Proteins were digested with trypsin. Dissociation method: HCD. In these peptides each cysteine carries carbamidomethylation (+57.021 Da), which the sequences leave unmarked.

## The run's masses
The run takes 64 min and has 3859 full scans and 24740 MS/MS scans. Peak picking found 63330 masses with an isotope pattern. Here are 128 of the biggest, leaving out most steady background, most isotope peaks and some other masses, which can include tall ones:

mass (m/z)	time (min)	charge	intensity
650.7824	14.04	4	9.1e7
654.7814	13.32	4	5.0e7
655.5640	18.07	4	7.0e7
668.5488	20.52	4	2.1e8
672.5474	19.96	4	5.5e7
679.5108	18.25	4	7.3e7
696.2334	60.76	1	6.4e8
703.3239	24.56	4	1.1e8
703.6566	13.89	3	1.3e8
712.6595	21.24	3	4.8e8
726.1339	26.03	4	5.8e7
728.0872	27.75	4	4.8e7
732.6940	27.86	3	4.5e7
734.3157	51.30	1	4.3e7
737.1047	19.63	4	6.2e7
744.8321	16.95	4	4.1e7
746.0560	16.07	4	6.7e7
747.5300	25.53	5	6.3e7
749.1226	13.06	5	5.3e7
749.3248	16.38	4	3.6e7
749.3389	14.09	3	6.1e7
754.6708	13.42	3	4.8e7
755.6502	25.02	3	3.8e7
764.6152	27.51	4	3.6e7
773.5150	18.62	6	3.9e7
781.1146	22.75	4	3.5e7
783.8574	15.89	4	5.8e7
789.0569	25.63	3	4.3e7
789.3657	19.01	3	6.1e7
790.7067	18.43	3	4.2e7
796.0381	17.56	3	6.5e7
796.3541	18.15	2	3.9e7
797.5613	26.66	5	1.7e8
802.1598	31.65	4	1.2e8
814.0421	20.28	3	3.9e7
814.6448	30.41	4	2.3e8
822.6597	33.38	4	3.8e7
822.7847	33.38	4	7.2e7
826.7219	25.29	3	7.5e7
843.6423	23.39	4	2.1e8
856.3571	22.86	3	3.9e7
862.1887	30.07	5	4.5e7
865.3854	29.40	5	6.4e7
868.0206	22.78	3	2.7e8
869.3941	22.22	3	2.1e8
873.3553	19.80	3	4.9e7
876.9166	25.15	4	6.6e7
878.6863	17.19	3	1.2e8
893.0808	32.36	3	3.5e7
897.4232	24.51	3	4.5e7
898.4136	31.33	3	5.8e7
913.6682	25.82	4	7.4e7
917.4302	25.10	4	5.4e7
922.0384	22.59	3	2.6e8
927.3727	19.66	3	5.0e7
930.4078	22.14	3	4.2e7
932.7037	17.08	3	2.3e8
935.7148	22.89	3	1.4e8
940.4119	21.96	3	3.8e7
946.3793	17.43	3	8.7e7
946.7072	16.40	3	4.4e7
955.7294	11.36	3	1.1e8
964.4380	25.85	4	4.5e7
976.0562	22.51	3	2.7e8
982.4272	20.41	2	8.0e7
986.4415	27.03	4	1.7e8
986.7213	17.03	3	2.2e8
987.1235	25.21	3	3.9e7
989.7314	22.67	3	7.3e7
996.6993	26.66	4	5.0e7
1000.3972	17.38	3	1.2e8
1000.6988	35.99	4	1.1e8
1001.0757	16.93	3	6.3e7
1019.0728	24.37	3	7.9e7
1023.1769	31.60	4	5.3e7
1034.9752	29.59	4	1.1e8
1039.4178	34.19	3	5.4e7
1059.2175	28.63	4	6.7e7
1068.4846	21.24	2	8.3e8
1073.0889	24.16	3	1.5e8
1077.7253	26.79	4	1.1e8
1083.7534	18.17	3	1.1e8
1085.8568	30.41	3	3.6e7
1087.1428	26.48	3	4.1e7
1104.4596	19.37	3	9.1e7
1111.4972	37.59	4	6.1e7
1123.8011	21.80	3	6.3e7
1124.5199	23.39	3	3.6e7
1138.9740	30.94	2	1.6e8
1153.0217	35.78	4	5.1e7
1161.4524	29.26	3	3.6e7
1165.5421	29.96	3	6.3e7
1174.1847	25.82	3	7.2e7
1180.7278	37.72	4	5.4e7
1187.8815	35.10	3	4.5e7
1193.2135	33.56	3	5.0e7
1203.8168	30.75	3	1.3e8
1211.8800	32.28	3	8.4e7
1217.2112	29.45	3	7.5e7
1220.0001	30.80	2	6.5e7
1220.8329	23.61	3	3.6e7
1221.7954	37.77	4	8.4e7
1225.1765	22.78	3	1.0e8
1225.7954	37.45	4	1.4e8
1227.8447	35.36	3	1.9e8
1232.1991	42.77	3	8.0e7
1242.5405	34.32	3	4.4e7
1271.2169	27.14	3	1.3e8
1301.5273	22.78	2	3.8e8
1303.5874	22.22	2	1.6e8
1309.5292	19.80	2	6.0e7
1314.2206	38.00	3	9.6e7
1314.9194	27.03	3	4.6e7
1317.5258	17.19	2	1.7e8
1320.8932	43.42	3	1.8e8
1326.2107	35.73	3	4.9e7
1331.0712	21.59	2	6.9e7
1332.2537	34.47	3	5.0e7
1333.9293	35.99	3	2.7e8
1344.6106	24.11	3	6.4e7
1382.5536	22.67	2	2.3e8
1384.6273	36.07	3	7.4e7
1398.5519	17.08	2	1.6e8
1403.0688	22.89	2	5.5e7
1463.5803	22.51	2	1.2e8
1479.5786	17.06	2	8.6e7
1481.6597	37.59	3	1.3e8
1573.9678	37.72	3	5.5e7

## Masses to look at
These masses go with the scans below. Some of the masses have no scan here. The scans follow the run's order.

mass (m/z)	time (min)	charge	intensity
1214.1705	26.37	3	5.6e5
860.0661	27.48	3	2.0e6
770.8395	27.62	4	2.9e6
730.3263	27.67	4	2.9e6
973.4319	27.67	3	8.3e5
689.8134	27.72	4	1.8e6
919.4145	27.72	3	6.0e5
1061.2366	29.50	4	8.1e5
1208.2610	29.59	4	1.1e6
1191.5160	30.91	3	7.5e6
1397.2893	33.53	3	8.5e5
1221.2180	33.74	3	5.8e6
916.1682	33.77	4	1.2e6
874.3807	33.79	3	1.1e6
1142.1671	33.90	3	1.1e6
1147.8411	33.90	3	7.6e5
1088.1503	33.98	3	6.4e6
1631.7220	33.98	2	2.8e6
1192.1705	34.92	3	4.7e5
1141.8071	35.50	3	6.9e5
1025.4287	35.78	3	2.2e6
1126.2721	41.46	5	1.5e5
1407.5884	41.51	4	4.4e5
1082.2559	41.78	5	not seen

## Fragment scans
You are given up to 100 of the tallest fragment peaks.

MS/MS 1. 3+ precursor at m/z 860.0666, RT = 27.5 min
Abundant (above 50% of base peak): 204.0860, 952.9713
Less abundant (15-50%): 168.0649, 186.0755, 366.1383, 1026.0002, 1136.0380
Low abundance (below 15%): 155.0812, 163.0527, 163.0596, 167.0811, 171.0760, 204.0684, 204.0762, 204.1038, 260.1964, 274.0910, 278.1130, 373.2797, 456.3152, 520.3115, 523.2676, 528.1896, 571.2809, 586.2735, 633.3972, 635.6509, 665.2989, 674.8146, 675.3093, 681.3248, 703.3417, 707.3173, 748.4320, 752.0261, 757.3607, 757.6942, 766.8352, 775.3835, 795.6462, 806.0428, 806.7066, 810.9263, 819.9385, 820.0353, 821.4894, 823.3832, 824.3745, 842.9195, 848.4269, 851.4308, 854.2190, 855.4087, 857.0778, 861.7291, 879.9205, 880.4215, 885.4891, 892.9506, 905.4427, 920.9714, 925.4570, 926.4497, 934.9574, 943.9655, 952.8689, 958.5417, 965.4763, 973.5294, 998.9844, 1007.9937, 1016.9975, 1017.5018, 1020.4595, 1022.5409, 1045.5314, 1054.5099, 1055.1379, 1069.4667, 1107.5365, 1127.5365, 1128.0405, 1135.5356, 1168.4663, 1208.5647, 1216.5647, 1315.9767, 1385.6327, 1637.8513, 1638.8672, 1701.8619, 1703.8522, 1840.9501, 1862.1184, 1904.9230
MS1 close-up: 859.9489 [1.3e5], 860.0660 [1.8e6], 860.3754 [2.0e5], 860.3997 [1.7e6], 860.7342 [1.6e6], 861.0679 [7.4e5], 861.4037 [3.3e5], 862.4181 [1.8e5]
Peptide call: YN(+876.32)TSTLHHDIM(+15.99)LLK (confidence 90%)
Fragment assignments:
ion	m/z
ox HexNAc-2H2O	168.0649
ox HexNAc-H2O	186.0755
ox HexNAc	204.0860
y2	260.1964
b2	278.1130
ox HexHexNAc	366.1383
y3	373.2797
y4-CH4SO	456.3152
y4	520.3115
ox Hex2HexNAc	528.1896
y5	633.3972
Y1+++	635.6509
b11++	665.2989
Y2+++	703.3417
y6	748.4320
Y2+Fuc+++	752.0261
Y3+++	757.3607
Y3+++ isotope	757.6942
y7-CH4SO	821.4894
Y0++	851.4308
y7	885.4891
Y1++	952.9713
y8-CH4SO	958.5417
y8	1022.5409
Y1+Fuc++	1026.0002
Y2++	1054.5099
b9	1069.4667
Y2+Fuc++	1127.5365
Y2+Fuc++ isotope	1128.0405
Y3++	1135.5356
Y3++ isotope	1136.0380
Y4++	1216.5647
Y0	1701.8619
Y1	1904.9230

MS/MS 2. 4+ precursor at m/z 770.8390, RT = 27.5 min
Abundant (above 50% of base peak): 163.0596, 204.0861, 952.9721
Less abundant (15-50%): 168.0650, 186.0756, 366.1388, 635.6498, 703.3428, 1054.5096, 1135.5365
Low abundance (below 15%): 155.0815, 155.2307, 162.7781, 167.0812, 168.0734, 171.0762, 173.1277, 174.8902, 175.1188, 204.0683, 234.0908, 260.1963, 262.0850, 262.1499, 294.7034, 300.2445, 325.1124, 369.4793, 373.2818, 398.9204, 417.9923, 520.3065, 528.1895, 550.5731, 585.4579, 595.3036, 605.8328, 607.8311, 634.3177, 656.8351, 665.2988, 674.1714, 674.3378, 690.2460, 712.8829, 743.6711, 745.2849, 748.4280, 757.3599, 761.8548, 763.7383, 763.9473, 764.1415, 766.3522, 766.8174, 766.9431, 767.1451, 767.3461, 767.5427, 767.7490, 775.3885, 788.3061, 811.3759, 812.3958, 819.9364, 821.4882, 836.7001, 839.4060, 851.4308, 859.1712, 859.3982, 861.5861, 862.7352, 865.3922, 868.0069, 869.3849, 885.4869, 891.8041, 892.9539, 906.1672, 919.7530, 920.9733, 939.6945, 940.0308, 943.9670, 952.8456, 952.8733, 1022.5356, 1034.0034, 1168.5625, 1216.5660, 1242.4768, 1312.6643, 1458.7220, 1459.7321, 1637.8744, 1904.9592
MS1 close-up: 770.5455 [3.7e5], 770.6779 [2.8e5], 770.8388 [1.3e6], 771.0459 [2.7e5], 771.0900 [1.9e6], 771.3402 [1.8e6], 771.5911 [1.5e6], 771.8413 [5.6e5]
Peptide call: YN(+1378.48)TSTLHHDIM(+15.99)LLK (confidence 90%)
Fragment assignments:
ion	m/z
ox HexNAc-2H2O	168.0650
ox HexNAc-H2O	186.0756
ox HexNAc	204.0861
y2	260.1963
ox HexHexNAc	366.1388
y3	373.2818
ox Hex2HexNAc	528.1895
Y1+++	635.6498
b11++	665.2988
Y2+++	703.3428
y12++	712.8829
y6	748.4280
Y3+++	757.3599
Y4+++	811.3759
y7-CH4SO	821.4882
Y0++	851.4308
Y5+++	865.3922
y7	885.4869
Y1++	952.9721
Y2++	1054.5096
Y3++	1135.5365
Y4++	1216.5660
Y1	1904.9592

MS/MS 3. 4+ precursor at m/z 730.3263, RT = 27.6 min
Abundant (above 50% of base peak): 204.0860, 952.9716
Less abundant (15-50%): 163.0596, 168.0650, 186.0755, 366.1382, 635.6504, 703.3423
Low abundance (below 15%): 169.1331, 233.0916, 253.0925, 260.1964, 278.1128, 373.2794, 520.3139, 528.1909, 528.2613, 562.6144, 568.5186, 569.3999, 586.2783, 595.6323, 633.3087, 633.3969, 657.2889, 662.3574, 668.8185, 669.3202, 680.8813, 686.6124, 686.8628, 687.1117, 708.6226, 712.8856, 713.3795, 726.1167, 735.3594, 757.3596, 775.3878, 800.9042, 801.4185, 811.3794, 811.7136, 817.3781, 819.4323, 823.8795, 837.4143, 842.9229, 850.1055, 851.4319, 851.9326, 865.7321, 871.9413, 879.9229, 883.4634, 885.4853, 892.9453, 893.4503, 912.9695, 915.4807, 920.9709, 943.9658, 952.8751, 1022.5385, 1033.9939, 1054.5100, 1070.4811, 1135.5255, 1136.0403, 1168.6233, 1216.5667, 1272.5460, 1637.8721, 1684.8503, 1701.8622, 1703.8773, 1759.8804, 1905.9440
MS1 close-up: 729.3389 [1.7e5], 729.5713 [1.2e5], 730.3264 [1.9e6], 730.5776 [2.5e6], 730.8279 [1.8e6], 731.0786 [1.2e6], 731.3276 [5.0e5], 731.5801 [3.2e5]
Peptide call: YN(+1216.42)TSTLHHDIM(+15.99)LLK (confidence 90%)
Fragment assignments:
ion	m/z
ox HexNAc-2H2O	168.0650
ox HexNAc-H2O	186.0755
ox HexNAc	204.0860
int(HD)	253.0925
y2	260.1964
b2	278.1128
ox HexHexNAc	366.1382
y3	373.2794
y4	520.3139
ox Hex2HexNAc	528.1909
y5-CH4SO	569.3999
y5	633.3969
Y1+++	635.6504
y11++	662.3574
y12-CH4SO++	680.8813
Y2+++	703.3423
y12++	712.8856
Y3+++	757.3596
Y4+++	811.3794
b7	817.3781
Y0++	851.4319
Y0++ isotope	851.9326
y7	885.4853
Y1++	952.9716
y8	1022.5385
Y2++	1054.5100
Y3++	1135.5255
Y4++	1216.5667
Y0	1701.8622

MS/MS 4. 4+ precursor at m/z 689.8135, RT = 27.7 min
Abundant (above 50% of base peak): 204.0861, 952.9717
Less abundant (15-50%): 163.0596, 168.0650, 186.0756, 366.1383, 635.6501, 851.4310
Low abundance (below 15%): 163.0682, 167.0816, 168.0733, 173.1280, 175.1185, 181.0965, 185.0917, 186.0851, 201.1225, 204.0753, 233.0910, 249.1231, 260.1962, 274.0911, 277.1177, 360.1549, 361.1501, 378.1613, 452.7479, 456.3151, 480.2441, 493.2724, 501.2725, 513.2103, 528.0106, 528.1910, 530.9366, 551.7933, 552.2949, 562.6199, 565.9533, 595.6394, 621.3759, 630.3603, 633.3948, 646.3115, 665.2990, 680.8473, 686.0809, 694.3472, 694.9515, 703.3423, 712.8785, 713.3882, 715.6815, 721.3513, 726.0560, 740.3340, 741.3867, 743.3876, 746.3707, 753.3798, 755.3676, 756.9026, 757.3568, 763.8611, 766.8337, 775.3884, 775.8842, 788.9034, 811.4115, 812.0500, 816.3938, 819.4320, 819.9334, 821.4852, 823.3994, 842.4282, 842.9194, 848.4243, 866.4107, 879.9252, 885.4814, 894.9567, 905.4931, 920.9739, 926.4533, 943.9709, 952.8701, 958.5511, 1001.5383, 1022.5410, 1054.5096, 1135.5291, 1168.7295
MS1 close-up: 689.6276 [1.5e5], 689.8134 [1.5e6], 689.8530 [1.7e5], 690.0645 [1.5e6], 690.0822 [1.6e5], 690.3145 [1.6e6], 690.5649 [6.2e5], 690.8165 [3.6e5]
Peptide call: YN(+1054.37)TSTLHHDIM(+15.99)LLK (confidence 90%)
Fragment assignments:
ion	m/z
ox HexNAc-2H2O	168.0650
ox HexNAc-H2O	186.0756
ox HexNAc	204.0861
y2	260.1962
b3-H2O	361.1501
ox HexHexNAc	366.1383
y4-CH4SO	456.3151
int(HDIM(+15.99))	513.2103
ox Hex2HexNAc	528.1910
y5	633.3948
Y1+++	635.6501
b11++	665.2990
Y2+++	703.3423
y12++	712.8785
Y3+++	757.3568
y7-CH4SO	821.4852
Y0++	851.4310
y7	885.4814
Y1++	952.9717
y8	1022.5410
Y2++	1054.5096
Y3++	1135.5291

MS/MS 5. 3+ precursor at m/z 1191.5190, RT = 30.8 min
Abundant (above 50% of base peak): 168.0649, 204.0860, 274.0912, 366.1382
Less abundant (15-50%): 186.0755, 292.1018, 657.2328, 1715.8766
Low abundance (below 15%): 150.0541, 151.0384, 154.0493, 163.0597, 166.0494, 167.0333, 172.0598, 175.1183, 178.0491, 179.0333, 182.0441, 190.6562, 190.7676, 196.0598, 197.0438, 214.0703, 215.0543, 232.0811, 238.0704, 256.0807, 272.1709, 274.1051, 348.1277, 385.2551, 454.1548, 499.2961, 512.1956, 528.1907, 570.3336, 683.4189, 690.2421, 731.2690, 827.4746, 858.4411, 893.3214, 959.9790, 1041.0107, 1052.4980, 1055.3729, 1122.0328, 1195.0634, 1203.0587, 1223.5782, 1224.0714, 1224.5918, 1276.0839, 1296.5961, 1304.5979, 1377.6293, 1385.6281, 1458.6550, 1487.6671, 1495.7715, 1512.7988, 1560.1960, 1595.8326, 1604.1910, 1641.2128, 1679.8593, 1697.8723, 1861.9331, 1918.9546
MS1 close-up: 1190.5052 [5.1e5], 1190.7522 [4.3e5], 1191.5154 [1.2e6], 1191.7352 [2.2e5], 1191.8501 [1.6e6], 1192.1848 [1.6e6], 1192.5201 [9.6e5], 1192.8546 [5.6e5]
Peptide call: ITDIEN(+2059.73)GSLANIPR (confidence 90%)
Fragment assignments:
ion	m/z
ox HexNAc-2H2O	168.0649
y1	175.1183
ox HexNAc-H2O	186.0755
ox HexNAc	204.0860
y2	272.1709
ox NeuAc-H2O	274.0912
ox NeuAc	292.1018
ox HexHexNAc	366.1382
y3	385.2551
y4	499.2961
ox HexHexNAcFuc	512.1956
ox Hex2HexNAc	528.1907
y5	570.3336
ox HexHexNAcNeuAc	657.2328
y6	683.4189
y8	827.4746
Y1++	858.4411
Y2++	959.9790
Y3++	1041.0107
Y4++	1122.0328
Y5++	1203.0587
Y0	1512.7988
Y1	1715.8766
Y1+Fuc	1861.9331
Y2	1918.9546

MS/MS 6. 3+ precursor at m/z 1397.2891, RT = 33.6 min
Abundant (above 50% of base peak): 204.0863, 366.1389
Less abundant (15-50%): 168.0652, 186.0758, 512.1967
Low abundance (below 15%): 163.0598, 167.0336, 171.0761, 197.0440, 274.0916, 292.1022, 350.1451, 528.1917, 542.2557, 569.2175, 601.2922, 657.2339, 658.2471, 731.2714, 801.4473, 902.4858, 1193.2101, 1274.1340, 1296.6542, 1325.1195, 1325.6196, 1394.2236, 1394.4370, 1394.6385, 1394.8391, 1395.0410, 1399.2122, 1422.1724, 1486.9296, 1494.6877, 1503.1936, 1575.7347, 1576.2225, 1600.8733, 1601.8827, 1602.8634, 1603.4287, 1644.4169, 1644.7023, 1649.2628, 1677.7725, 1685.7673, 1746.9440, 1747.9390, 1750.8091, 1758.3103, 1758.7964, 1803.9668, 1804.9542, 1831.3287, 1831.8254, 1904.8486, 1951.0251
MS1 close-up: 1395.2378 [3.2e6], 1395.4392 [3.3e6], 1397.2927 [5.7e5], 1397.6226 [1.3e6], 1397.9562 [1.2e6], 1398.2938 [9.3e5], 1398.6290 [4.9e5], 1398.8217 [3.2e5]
Peptide call: no peptide assigned

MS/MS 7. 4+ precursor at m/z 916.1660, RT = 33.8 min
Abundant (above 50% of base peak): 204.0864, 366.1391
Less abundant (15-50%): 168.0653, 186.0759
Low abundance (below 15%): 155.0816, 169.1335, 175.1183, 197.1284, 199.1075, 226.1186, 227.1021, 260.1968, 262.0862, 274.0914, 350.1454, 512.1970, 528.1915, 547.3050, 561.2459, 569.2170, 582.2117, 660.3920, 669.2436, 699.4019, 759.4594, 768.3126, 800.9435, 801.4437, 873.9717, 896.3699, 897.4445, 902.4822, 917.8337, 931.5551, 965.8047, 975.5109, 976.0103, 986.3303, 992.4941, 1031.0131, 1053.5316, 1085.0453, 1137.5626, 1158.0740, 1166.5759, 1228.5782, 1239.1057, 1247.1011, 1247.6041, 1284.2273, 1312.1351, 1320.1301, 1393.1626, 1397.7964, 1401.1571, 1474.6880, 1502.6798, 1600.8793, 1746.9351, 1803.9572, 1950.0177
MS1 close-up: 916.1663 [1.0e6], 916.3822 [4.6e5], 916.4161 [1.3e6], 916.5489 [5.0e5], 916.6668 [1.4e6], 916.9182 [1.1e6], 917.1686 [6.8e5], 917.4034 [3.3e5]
Peptide call: VPGNVTAVLGETLK plus an N-glycan near 2264 Da; its composition is open (confidence 90%)
Fragment assignments:
ion	m/z
int(PG)	155.0816
ox HexNAc-2H2O	168.0653
a2	169.1335
ox HexNAc-H2O	186.0759
b2	197.1284
ox HexNAc	204.0864
y2	260.1968
ox HexHexNAc	366.1391
ox HexHexNAcFuc	512.1970
ox Hex2HexNAc	528.1915
y5	547.3050
y6	660.3920
Y0++	699.4019
y7	759.4594
Y1++	800.9435
Y1++ isotope	801.4437
Y1+Fuc++	873.9717
Y2++	902.4822
Y2+Fuc++	975.5109
Y2+Fuc++ isotope	976.0103
Y0	1397.7964
Y1	1600.8793
Y1+Fuc	1746.9351
Y2	1803.9572
Y2+Fuc	1950.0177

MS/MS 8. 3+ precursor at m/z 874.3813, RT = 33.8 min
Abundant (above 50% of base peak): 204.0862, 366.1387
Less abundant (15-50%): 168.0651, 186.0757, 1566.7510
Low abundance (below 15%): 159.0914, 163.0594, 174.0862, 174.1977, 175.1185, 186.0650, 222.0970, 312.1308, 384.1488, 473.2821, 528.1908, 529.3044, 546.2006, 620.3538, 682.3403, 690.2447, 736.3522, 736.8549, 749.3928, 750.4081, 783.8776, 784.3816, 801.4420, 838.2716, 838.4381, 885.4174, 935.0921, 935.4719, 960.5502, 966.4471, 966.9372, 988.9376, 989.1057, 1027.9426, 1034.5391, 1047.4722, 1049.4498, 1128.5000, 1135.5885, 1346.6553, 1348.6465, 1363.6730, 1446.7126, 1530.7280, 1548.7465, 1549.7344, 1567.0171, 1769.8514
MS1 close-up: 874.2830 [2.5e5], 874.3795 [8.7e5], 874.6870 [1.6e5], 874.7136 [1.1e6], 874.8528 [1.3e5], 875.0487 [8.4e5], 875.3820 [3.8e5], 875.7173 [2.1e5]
Peptide call: N(+1257.45)NTVWEFANIR (confidence 90%)
Fragment assignments:
ion	m/z
imm W	159.0914
ox HexNAc-2H2O	168.0651
y1	175.1185
ox HexNAc-H2O	186.0757
ox HexNAc	204.0862
b3-H2O	312.1308
ox HexHexNAc	366.1387
y4	473.2821
ox Hex2HexNAc	528.1908
y5	620.3538
Y0++	682.3403
y6	749.3928
Y1++	783.8776
Y1++ isotope	784.3816
Y2++	885.4174
y7	935.4719
Y3++	966.4471
y8	1034.5391
Y4++	1047.4722
Y5++	1128.5000
y9	1135.5885
Y0	1363.6730
Y1	1566.7510

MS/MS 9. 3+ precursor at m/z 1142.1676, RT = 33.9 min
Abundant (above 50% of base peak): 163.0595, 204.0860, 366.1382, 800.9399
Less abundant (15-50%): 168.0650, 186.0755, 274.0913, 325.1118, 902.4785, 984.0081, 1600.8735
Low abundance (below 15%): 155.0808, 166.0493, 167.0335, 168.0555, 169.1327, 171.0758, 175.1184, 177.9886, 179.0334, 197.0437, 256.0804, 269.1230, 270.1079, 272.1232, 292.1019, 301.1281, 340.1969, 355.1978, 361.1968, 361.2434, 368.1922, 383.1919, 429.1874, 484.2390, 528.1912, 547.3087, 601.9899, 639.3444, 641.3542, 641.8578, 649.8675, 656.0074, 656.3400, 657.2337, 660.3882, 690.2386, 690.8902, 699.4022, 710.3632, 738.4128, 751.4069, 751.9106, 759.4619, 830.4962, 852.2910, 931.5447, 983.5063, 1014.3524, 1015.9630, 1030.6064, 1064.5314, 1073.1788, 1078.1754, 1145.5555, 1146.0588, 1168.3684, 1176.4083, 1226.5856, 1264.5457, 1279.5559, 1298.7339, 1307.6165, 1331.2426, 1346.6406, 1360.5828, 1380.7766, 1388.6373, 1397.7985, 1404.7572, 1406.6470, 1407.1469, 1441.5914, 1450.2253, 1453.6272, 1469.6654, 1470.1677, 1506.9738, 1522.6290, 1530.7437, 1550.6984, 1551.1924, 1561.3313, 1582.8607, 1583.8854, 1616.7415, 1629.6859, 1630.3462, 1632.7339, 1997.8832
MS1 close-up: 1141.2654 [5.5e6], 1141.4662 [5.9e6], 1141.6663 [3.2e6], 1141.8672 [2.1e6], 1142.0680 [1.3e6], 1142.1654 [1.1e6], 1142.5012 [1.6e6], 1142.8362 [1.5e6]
Peptide call: VPGNVTAVLGETLK carrying about 2027 Da of N-glycan of unsettled composition (confidence 90%)
Fragment assignments:
ion	m/z
int(PG)	155.0808
ox HexNAc-2H2O	168.0650
a2	169.1327
ox HexNAc-H2O	186.0755
ox HexNAc	204.0860
int(PGN)	269.1230
a4	340.1969
y3	361.2434
ox HexHexNAc	366.1382
b4	368.1922
ox Hex2HexNAc	528.1912
y5	547.3087
Y2+++	601.9899
b7	639.3444
y13-NH3++	641.3542
y13-NH3++ isotope	641.8578
y13++	649.8675
Y3+++	656.0074
Y3+++ isotope	656.3400
y6	660.3882
Y0++	699.4022
b8	738.4128
y7	759.4619
Y1++	800.9399
y8	830.4962
Y2++	902.4785
y9	931.5447
Y3++	983.5063
Y3++ isotope	984.0081
y10	1030.6064
Y4++	1064.5314
Y5++	1145.5555
Y5++ isotope	1146.0588
y13	1298.7339
Y0	1397.7985
Y1	1600.8735

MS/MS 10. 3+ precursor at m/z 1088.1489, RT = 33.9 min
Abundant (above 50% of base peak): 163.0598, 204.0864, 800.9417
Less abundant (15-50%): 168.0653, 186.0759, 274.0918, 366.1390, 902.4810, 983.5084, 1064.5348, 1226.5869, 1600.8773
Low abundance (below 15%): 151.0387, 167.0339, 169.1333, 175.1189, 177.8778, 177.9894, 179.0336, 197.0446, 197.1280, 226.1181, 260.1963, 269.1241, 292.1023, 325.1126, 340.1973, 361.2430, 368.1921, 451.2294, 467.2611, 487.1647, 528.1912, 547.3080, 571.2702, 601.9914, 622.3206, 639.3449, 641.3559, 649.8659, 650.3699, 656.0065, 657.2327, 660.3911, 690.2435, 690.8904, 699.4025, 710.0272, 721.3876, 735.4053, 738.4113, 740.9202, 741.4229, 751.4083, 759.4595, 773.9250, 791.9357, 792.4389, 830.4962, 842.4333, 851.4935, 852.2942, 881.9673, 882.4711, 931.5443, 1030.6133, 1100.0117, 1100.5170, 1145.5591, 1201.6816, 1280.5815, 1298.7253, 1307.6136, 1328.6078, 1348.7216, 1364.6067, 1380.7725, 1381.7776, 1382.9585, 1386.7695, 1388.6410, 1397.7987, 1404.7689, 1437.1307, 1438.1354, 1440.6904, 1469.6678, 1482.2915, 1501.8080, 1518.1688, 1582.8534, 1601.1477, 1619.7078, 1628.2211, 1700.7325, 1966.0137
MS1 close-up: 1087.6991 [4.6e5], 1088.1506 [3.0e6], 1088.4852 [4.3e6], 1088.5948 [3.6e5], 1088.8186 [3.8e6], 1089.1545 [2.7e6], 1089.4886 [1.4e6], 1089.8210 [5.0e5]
Peptide call: VPGNVTAVLGETLK, glycosylated (about 1865 Da of glycan, composition uncertain) (confidence 90%)
Fragment assignments:
ion	m/z
ox HexNAc-2H2O	168.0653
a2	169.1333
ox HexNAc-H2O	186.0759
b2	197.1280
ox HexNAc	204.0864
y2	260.1963
int(PGN)	269.1241
a4	340.1973
y3	361.2430
ox HexHexNAc	366.1390
b4	368.1921
b5	467.2611
ox Hex2HexNAc	528.1912
y5	547.3080
Y2+++	601.9914
b7-NH3	622.3206
b7	639.3449
y13-NH3++	641.3559
y13++	649.8659
y13++ isotope	650.3699
Y3+++	656.0065
y6	660.3911
Y0++	699.4025
Y4+++	710.0272
b8-NH3	721.3876
b8	738.4113
y7	759.4595
Y1++	800.9417
y8	830.4962
b9	851.4935
Y2++	902.4810
y9	931.5443
Y3++	983.5084
y10	1030.6133
Y4++	1064.5348
Y5++	1145.5591
y12	1201.6816
y13	1298.7253
Y0	1397.7987
Y1	1600.8773
Y3	1966.0137

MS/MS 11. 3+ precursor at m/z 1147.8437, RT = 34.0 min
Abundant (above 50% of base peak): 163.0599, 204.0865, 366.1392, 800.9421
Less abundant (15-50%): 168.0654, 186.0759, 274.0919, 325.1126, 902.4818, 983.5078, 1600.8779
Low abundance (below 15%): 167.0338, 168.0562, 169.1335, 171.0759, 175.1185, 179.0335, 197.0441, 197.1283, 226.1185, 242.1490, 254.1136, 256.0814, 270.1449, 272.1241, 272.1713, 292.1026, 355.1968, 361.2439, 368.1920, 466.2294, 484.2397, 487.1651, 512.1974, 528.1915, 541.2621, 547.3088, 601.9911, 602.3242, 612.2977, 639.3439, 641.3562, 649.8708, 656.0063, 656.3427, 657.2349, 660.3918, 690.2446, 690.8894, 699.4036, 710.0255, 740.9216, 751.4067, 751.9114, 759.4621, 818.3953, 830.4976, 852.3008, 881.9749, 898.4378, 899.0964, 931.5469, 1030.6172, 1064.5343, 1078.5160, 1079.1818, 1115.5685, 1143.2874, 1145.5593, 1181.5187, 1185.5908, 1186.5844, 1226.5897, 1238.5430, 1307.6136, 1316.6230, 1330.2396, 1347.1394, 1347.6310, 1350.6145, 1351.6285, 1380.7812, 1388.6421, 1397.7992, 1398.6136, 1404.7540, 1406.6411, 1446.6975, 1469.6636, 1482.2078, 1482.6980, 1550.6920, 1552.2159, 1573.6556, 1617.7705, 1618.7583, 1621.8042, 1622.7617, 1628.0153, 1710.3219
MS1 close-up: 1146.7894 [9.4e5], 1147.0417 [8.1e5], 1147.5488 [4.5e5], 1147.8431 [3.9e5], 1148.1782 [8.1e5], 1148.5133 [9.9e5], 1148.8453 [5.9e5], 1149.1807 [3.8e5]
Peptide call: VPGNVTAVLGETLK plus an N-glycan near 2044 Da; its composition is open (confidence 90%)
Fragment assignments:
ion	m/z
ox HexNAc-2H2O	168.0654
a2	169.1335
ox HexNAc-H2O	186.0759
b2	197.1283
ox HexNAc	204.0865
ox NeuAc-H2O	274.0919
ox NeuAc	292.1026
y3	361.2439
ox HexHexNAc	366.1392
b4	368.1920
ox HexHexNAcFuc	512.1974
ox Hex2HexNAc	528.1915
y5	547.3088
Y2+++	601.9911
Y2+++ isotope	602.3242
b7	639.3439
y13-NH3++	641.3562
y13++	649.8708
Y3+++	656.0063
Y3+++ isotope	656.3427
ox HexHexNAcNeuAc	657.2349
y6	660.3918
Y0++	699.4036
Y4+++	710.0255
y7	759.4621
Y1++	800.9421
y8	830.4976
Y2++	902.4818
y9	931.5469
Y3++	983.5078
y10	1030.6172
Y4++	1064.5343
Y5++	1145.5593
Y0	1397.7992
Y1	1600.8779

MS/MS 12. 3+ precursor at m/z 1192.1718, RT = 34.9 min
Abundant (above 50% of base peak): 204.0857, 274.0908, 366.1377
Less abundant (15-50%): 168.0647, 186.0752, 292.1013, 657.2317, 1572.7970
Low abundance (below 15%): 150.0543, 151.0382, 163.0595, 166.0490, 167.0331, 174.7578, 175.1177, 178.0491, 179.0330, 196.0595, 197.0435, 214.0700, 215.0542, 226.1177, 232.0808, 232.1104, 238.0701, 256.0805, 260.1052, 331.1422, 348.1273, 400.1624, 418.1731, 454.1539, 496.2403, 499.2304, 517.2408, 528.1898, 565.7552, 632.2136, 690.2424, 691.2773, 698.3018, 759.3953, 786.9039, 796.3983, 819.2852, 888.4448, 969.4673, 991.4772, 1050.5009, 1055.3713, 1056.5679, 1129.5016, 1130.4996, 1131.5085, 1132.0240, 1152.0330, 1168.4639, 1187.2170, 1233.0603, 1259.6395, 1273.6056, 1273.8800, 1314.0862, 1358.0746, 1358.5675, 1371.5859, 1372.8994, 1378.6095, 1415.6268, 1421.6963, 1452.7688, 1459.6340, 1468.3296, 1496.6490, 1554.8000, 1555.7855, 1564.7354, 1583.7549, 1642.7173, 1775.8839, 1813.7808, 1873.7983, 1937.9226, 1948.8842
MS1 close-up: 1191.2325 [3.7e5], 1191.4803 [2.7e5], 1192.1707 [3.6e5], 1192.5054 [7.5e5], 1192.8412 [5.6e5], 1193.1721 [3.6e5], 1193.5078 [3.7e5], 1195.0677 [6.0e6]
Peptide call: CVASVPSIPGLN(+2204.77)R (confidence 90%)
Fragment assignments:
ion	m/z
ox HexNAc-2H2O	168.0647
y1	175.1177
ox HexNAc-H2O	186.0752
ox HexNAc	204.0857
a2	232.1104
b2	260.1052
ox NeuAc-H2O	274.0908
ox NeuAc	292.1013
b3	331.1422
ox HexHexNAc	366.1377
b4-H2O	400.1624
b4	418.1731
b5-H2O	499.2304
b5	517.2408
ox Hex2HexNAc	528.1898
ox HexHexNAcNeuAc	657.2317
Y1++	786.9039
b8-H2O	796.3983
Y2++	888.4448
Y3++	969.4673
Y4++	1050.5009
Y5++	1131.5085
Y1	1572.7970
Y2	1775.8839
Y3	1937.9226

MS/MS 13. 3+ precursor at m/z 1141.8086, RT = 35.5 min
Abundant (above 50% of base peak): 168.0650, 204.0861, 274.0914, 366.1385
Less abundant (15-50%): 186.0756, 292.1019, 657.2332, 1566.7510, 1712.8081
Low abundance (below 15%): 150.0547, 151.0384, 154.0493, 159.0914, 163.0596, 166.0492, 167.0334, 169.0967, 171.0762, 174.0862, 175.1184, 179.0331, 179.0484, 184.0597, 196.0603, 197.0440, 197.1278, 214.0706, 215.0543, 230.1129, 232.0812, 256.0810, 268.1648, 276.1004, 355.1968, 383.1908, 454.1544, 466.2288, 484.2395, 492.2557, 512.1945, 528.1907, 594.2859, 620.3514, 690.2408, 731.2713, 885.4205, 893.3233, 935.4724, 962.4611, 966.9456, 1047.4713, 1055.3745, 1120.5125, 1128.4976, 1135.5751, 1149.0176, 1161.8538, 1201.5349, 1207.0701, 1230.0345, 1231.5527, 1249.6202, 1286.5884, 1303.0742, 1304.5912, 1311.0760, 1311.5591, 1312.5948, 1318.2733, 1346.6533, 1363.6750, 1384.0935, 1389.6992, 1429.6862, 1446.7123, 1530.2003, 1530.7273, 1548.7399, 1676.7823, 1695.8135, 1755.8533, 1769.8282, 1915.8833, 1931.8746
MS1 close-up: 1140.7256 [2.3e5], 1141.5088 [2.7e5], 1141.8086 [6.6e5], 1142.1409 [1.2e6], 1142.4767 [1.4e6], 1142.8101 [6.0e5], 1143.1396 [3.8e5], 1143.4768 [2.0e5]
Peptide call: N(+2059.73)NTVWEFANIR (confidence 90%)
Fragment assignments:
ion	m/z
imm W	159.0914
ox HexNAc-2H2O	168.0650
y1	175.1184
ox HexNAc-H2O	186.0756
ox HexNAc	204.0861
ox NeuAc-H2O	274.0914
ox NeuAc	292.1019
ox HexHexNAc	366.1385
ox HexHexNAcFuc	512.1945
ox Hex2HexNAc	528.1907
y5	620.3514
ox HexHexNAcNeuAc	657.2332
Y2++	885.4205
y7	935.4724
Y4++	1047.4713
Y5++	1128.4976
y9	1135.5751
y10	1249.6202
Y0	1363.6750
Y1	1566.7510
Y1+Fuc	1712.8081
Y2	1769.8282
Y2+Fuc	1915.8833
Y3	1931.8746

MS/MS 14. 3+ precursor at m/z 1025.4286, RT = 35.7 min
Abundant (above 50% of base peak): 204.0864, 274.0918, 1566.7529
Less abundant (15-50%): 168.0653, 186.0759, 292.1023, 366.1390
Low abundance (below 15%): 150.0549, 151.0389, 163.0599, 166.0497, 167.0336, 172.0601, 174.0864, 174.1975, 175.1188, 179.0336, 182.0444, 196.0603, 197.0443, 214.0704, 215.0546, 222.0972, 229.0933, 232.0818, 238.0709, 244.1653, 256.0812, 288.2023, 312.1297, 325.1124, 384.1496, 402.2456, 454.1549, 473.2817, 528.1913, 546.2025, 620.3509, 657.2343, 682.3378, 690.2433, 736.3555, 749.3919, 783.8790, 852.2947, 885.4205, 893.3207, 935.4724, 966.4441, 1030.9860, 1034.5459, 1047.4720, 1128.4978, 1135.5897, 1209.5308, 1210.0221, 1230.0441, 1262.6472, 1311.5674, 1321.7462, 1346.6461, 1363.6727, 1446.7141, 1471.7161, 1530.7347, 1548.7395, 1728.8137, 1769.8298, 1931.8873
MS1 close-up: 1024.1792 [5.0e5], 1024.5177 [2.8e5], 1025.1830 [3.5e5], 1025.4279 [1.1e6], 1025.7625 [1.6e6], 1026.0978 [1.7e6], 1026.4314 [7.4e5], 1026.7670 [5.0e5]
Peptide call: N(+1710.60)NTVWEFANIR (confidence 90%)
Fragment assignments:
ion	m/z
ox HexNAc-2H2O	168.0653
y1	175.1188
ox HexNAc-H2O	186.0759
ox HexNAc	204.0864
b2	229.0933
ox NeuAc-H2O	274.0918
y2	288.2023
ox NeuAc	292.1023
b3-H2O	312.1297
ox HexHexNAc	366.1390
y3	402.2456
y4	473.2817
ox Hex2HexNAc	528.1913
y5	620.3509
ox HexHexNAcNeuAc	657.2343
Y0++	682.3378
y6	749.3919
Y1++	783.8790
Y2++	885.4205
y7	935.4724
Y3++	966.4441
y8	1034.5459
Y4++	1047.4720
Y5++	1128.4978
y9	1135.5897
Y0	1363.6727
Y1	1566.7529
Y2	1769.8298
Y3	1931.8873

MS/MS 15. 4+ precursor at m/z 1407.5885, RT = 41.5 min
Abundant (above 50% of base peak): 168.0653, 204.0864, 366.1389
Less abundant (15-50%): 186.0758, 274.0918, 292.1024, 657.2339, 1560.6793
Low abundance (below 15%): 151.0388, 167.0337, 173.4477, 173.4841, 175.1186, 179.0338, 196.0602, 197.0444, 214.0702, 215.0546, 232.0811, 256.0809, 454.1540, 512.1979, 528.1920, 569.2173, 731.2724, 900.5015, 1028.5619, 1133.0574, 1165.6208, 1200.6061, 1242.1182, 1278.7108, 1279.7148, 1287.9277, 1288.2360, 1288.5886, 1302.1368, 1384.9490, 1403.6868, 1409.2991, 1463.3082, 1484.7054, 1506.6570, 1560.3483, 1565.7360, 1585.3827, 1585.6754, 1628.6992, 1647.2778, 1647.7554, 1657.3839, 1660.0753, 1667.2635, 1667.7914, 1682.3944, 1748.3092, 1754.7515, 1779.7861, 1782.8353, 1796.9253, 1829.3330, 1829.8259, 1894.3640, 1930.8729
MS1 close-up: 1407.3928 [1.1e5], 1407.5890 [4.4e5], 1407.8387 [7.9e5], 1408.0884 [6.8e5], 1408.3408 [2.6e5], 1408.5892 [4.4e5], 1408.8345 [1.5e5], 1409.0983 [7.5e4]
Peptide call: FNLTETSEAEIHQSFQHLLR carrying about 3227 Da of N-glycan of unsettled composition (confidence 90%)
Fragment assignments:
ion	m/z
ox HexNAc-2H2O	168.0653
y1	175.1186
ox HexNAc-H2O	186.0758
ox HexNAc	204.0864
ox NeuAc-H2O	274.0918
ox NeuAc	292.1024
ox HexHexNAc	366.1389
ox HexHexNAcFuc	512.1979
ox Hex2HexNAc	528.1920
ox HexHexNAcNeuAc	657.2339
y7	900.5015
y8	1028.5619
y9	1165.6208
Y0++	1200.6061
y10	1278.7108
y10 isotope	1279.7148
Y1++	1302.1368
Y2++	1403.6868
Y3++	1484.7054
Y4++	1565.7360

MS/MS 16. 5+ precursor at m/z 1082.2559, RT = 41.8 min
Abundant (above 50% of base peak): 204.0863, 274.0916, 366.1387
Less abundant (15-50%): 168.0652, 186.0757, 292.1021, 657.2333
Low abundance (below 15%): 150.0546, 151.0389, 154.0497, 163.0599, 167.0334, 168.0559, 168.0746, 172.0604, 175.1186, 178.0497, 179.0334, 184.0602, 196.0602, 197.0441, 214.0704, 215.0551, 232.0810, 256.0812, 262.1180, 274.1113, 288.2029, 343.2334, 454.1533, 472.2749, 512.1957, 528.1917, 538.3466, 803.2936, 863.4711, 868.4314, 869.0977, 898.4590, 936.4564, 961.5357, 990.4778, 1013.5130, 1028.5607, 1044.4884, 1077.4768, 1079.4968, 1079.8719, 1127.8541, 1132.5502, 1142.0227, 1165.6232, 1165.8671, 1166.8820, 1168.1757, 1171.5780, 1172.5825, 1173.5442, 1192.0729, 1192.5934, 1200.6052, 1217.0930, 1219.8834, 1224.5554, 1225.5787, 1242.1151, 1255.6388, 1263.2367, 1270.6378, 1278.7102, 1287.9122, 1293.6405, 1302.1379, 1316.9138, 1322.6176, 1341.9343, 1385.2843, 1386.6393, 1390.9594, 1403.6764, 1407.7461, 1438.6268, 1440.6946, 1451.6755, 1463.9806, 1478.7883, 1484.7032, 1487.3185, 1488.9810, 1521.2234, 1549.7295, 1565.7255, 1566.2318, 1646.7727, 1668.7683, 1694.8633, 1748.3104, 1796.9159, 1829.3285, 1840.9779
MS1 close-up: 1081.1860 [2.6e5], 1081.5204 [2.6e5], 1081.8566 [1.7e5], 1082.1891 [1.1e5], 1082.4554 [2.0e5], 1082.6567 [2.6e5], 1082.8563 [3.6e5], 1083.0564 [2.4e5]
Peptide call: FN(+3007.06)LTETSEAEIHQSFQHLLR (confidence 90%)
Fragment assignments:
ion	m/z
ox HexNAc-2H2O	168.0652
y1	175.1186
ox HexNAc-H2O	186.0757
ox HexNAc	204.0863
b2	262.1180
ox NeuAc-H2O	274.0916
y2	288.2029
ox NeuAc	292.1021
ox HexHexNAc	366.1387
ox HexHexNAcFuc	512.1957
ox Hex2HexNAc	528.1917
y4	538.3466
ox HexHexNAcNeuAc	657.2333
Y1+++	868.4314
y15++	898.4590
y17++	1013.5130
y8	1028.5607
y9	1165.6232
Y0++	1200.6052
y10	1278.7102
Y1++	1302.1379
Y2++	1403.6764
y11	1407.7461
y12	1478.7883
Y3++	1484.7032
Y4++	1565.7255
Y4++ isotope	1566.2318
Y5++	1646.7727
y14	1694.8633

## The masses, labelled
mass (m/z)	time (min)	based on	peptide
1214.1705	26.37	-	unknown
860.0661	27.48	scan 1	YN(+876.32)TSTLHHDIM(+15.99)LLK
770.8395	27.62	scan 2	YN(+1378.48)TSTLHHDIM(+15.99)LLK
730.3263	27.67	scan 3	YN(+1216.42)TSTLHHDIM(+15.99)LLK
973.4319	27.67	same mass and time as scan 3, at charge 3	YN(+1216.42)TSTLHHDIM(+15.99)LLK
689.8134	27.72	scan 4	YN(+1054.37)TSTLHHDIM(+15.99)LLK
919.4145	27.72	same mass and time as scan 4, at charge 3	YN(+1054.37)TSTLHHDIM(+15.99)LLK
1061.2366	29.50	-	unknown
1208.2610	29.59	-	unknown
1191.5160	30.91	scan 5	ITDIEN(+2059.73)GSLANIPR
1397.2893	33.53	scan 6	unknown
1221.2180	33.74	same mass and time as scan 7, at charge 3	VPGNVTAVLGETLK plus an N-glycan near 2264 Da; its composition is open
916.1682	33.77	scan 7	VPGNVTAVLGETLK with an N-glycan of about 2264 Da, composition not settled
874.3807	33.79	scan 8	N(+1257.45)NTVWEFANIR
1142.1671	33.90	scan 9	VPGNVTAVLGETLK with an N-glycan of about 2027 Da, composition not settled
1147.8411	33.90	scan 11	VPGNVTAVLGETLK carrying about 2044 Da of N-glycan of unsettled composition
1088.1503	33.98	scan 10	VPGNVTAVLGETLK carrying about 1865 Da of N-glycan of unsettled composition
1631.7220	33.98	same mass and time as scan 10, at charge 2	VPGNVTAVLGETLK carrying about 1865 Da of N-glycan of unsettled composition
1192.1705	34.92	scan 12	CVASVPSIPGLN(+2204.77)R
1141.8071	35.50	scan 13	N(+2059.73)NTVWEFANIR
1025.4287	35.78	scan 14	N(+1710.60)NTVWEFANIR
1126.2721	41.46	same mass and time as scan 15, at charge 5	FNLTETSEAEIHQSFQHLLR plus an N-glycan near 3227 Da; its composition is open
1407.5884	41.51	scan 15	FNLTETSEAEIHQSFQHLLR plus an N-glycan near 3227 Da; its composition is open
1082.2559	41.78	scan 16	FN(+3007.06)LTETSEAEIHQSFQHLLR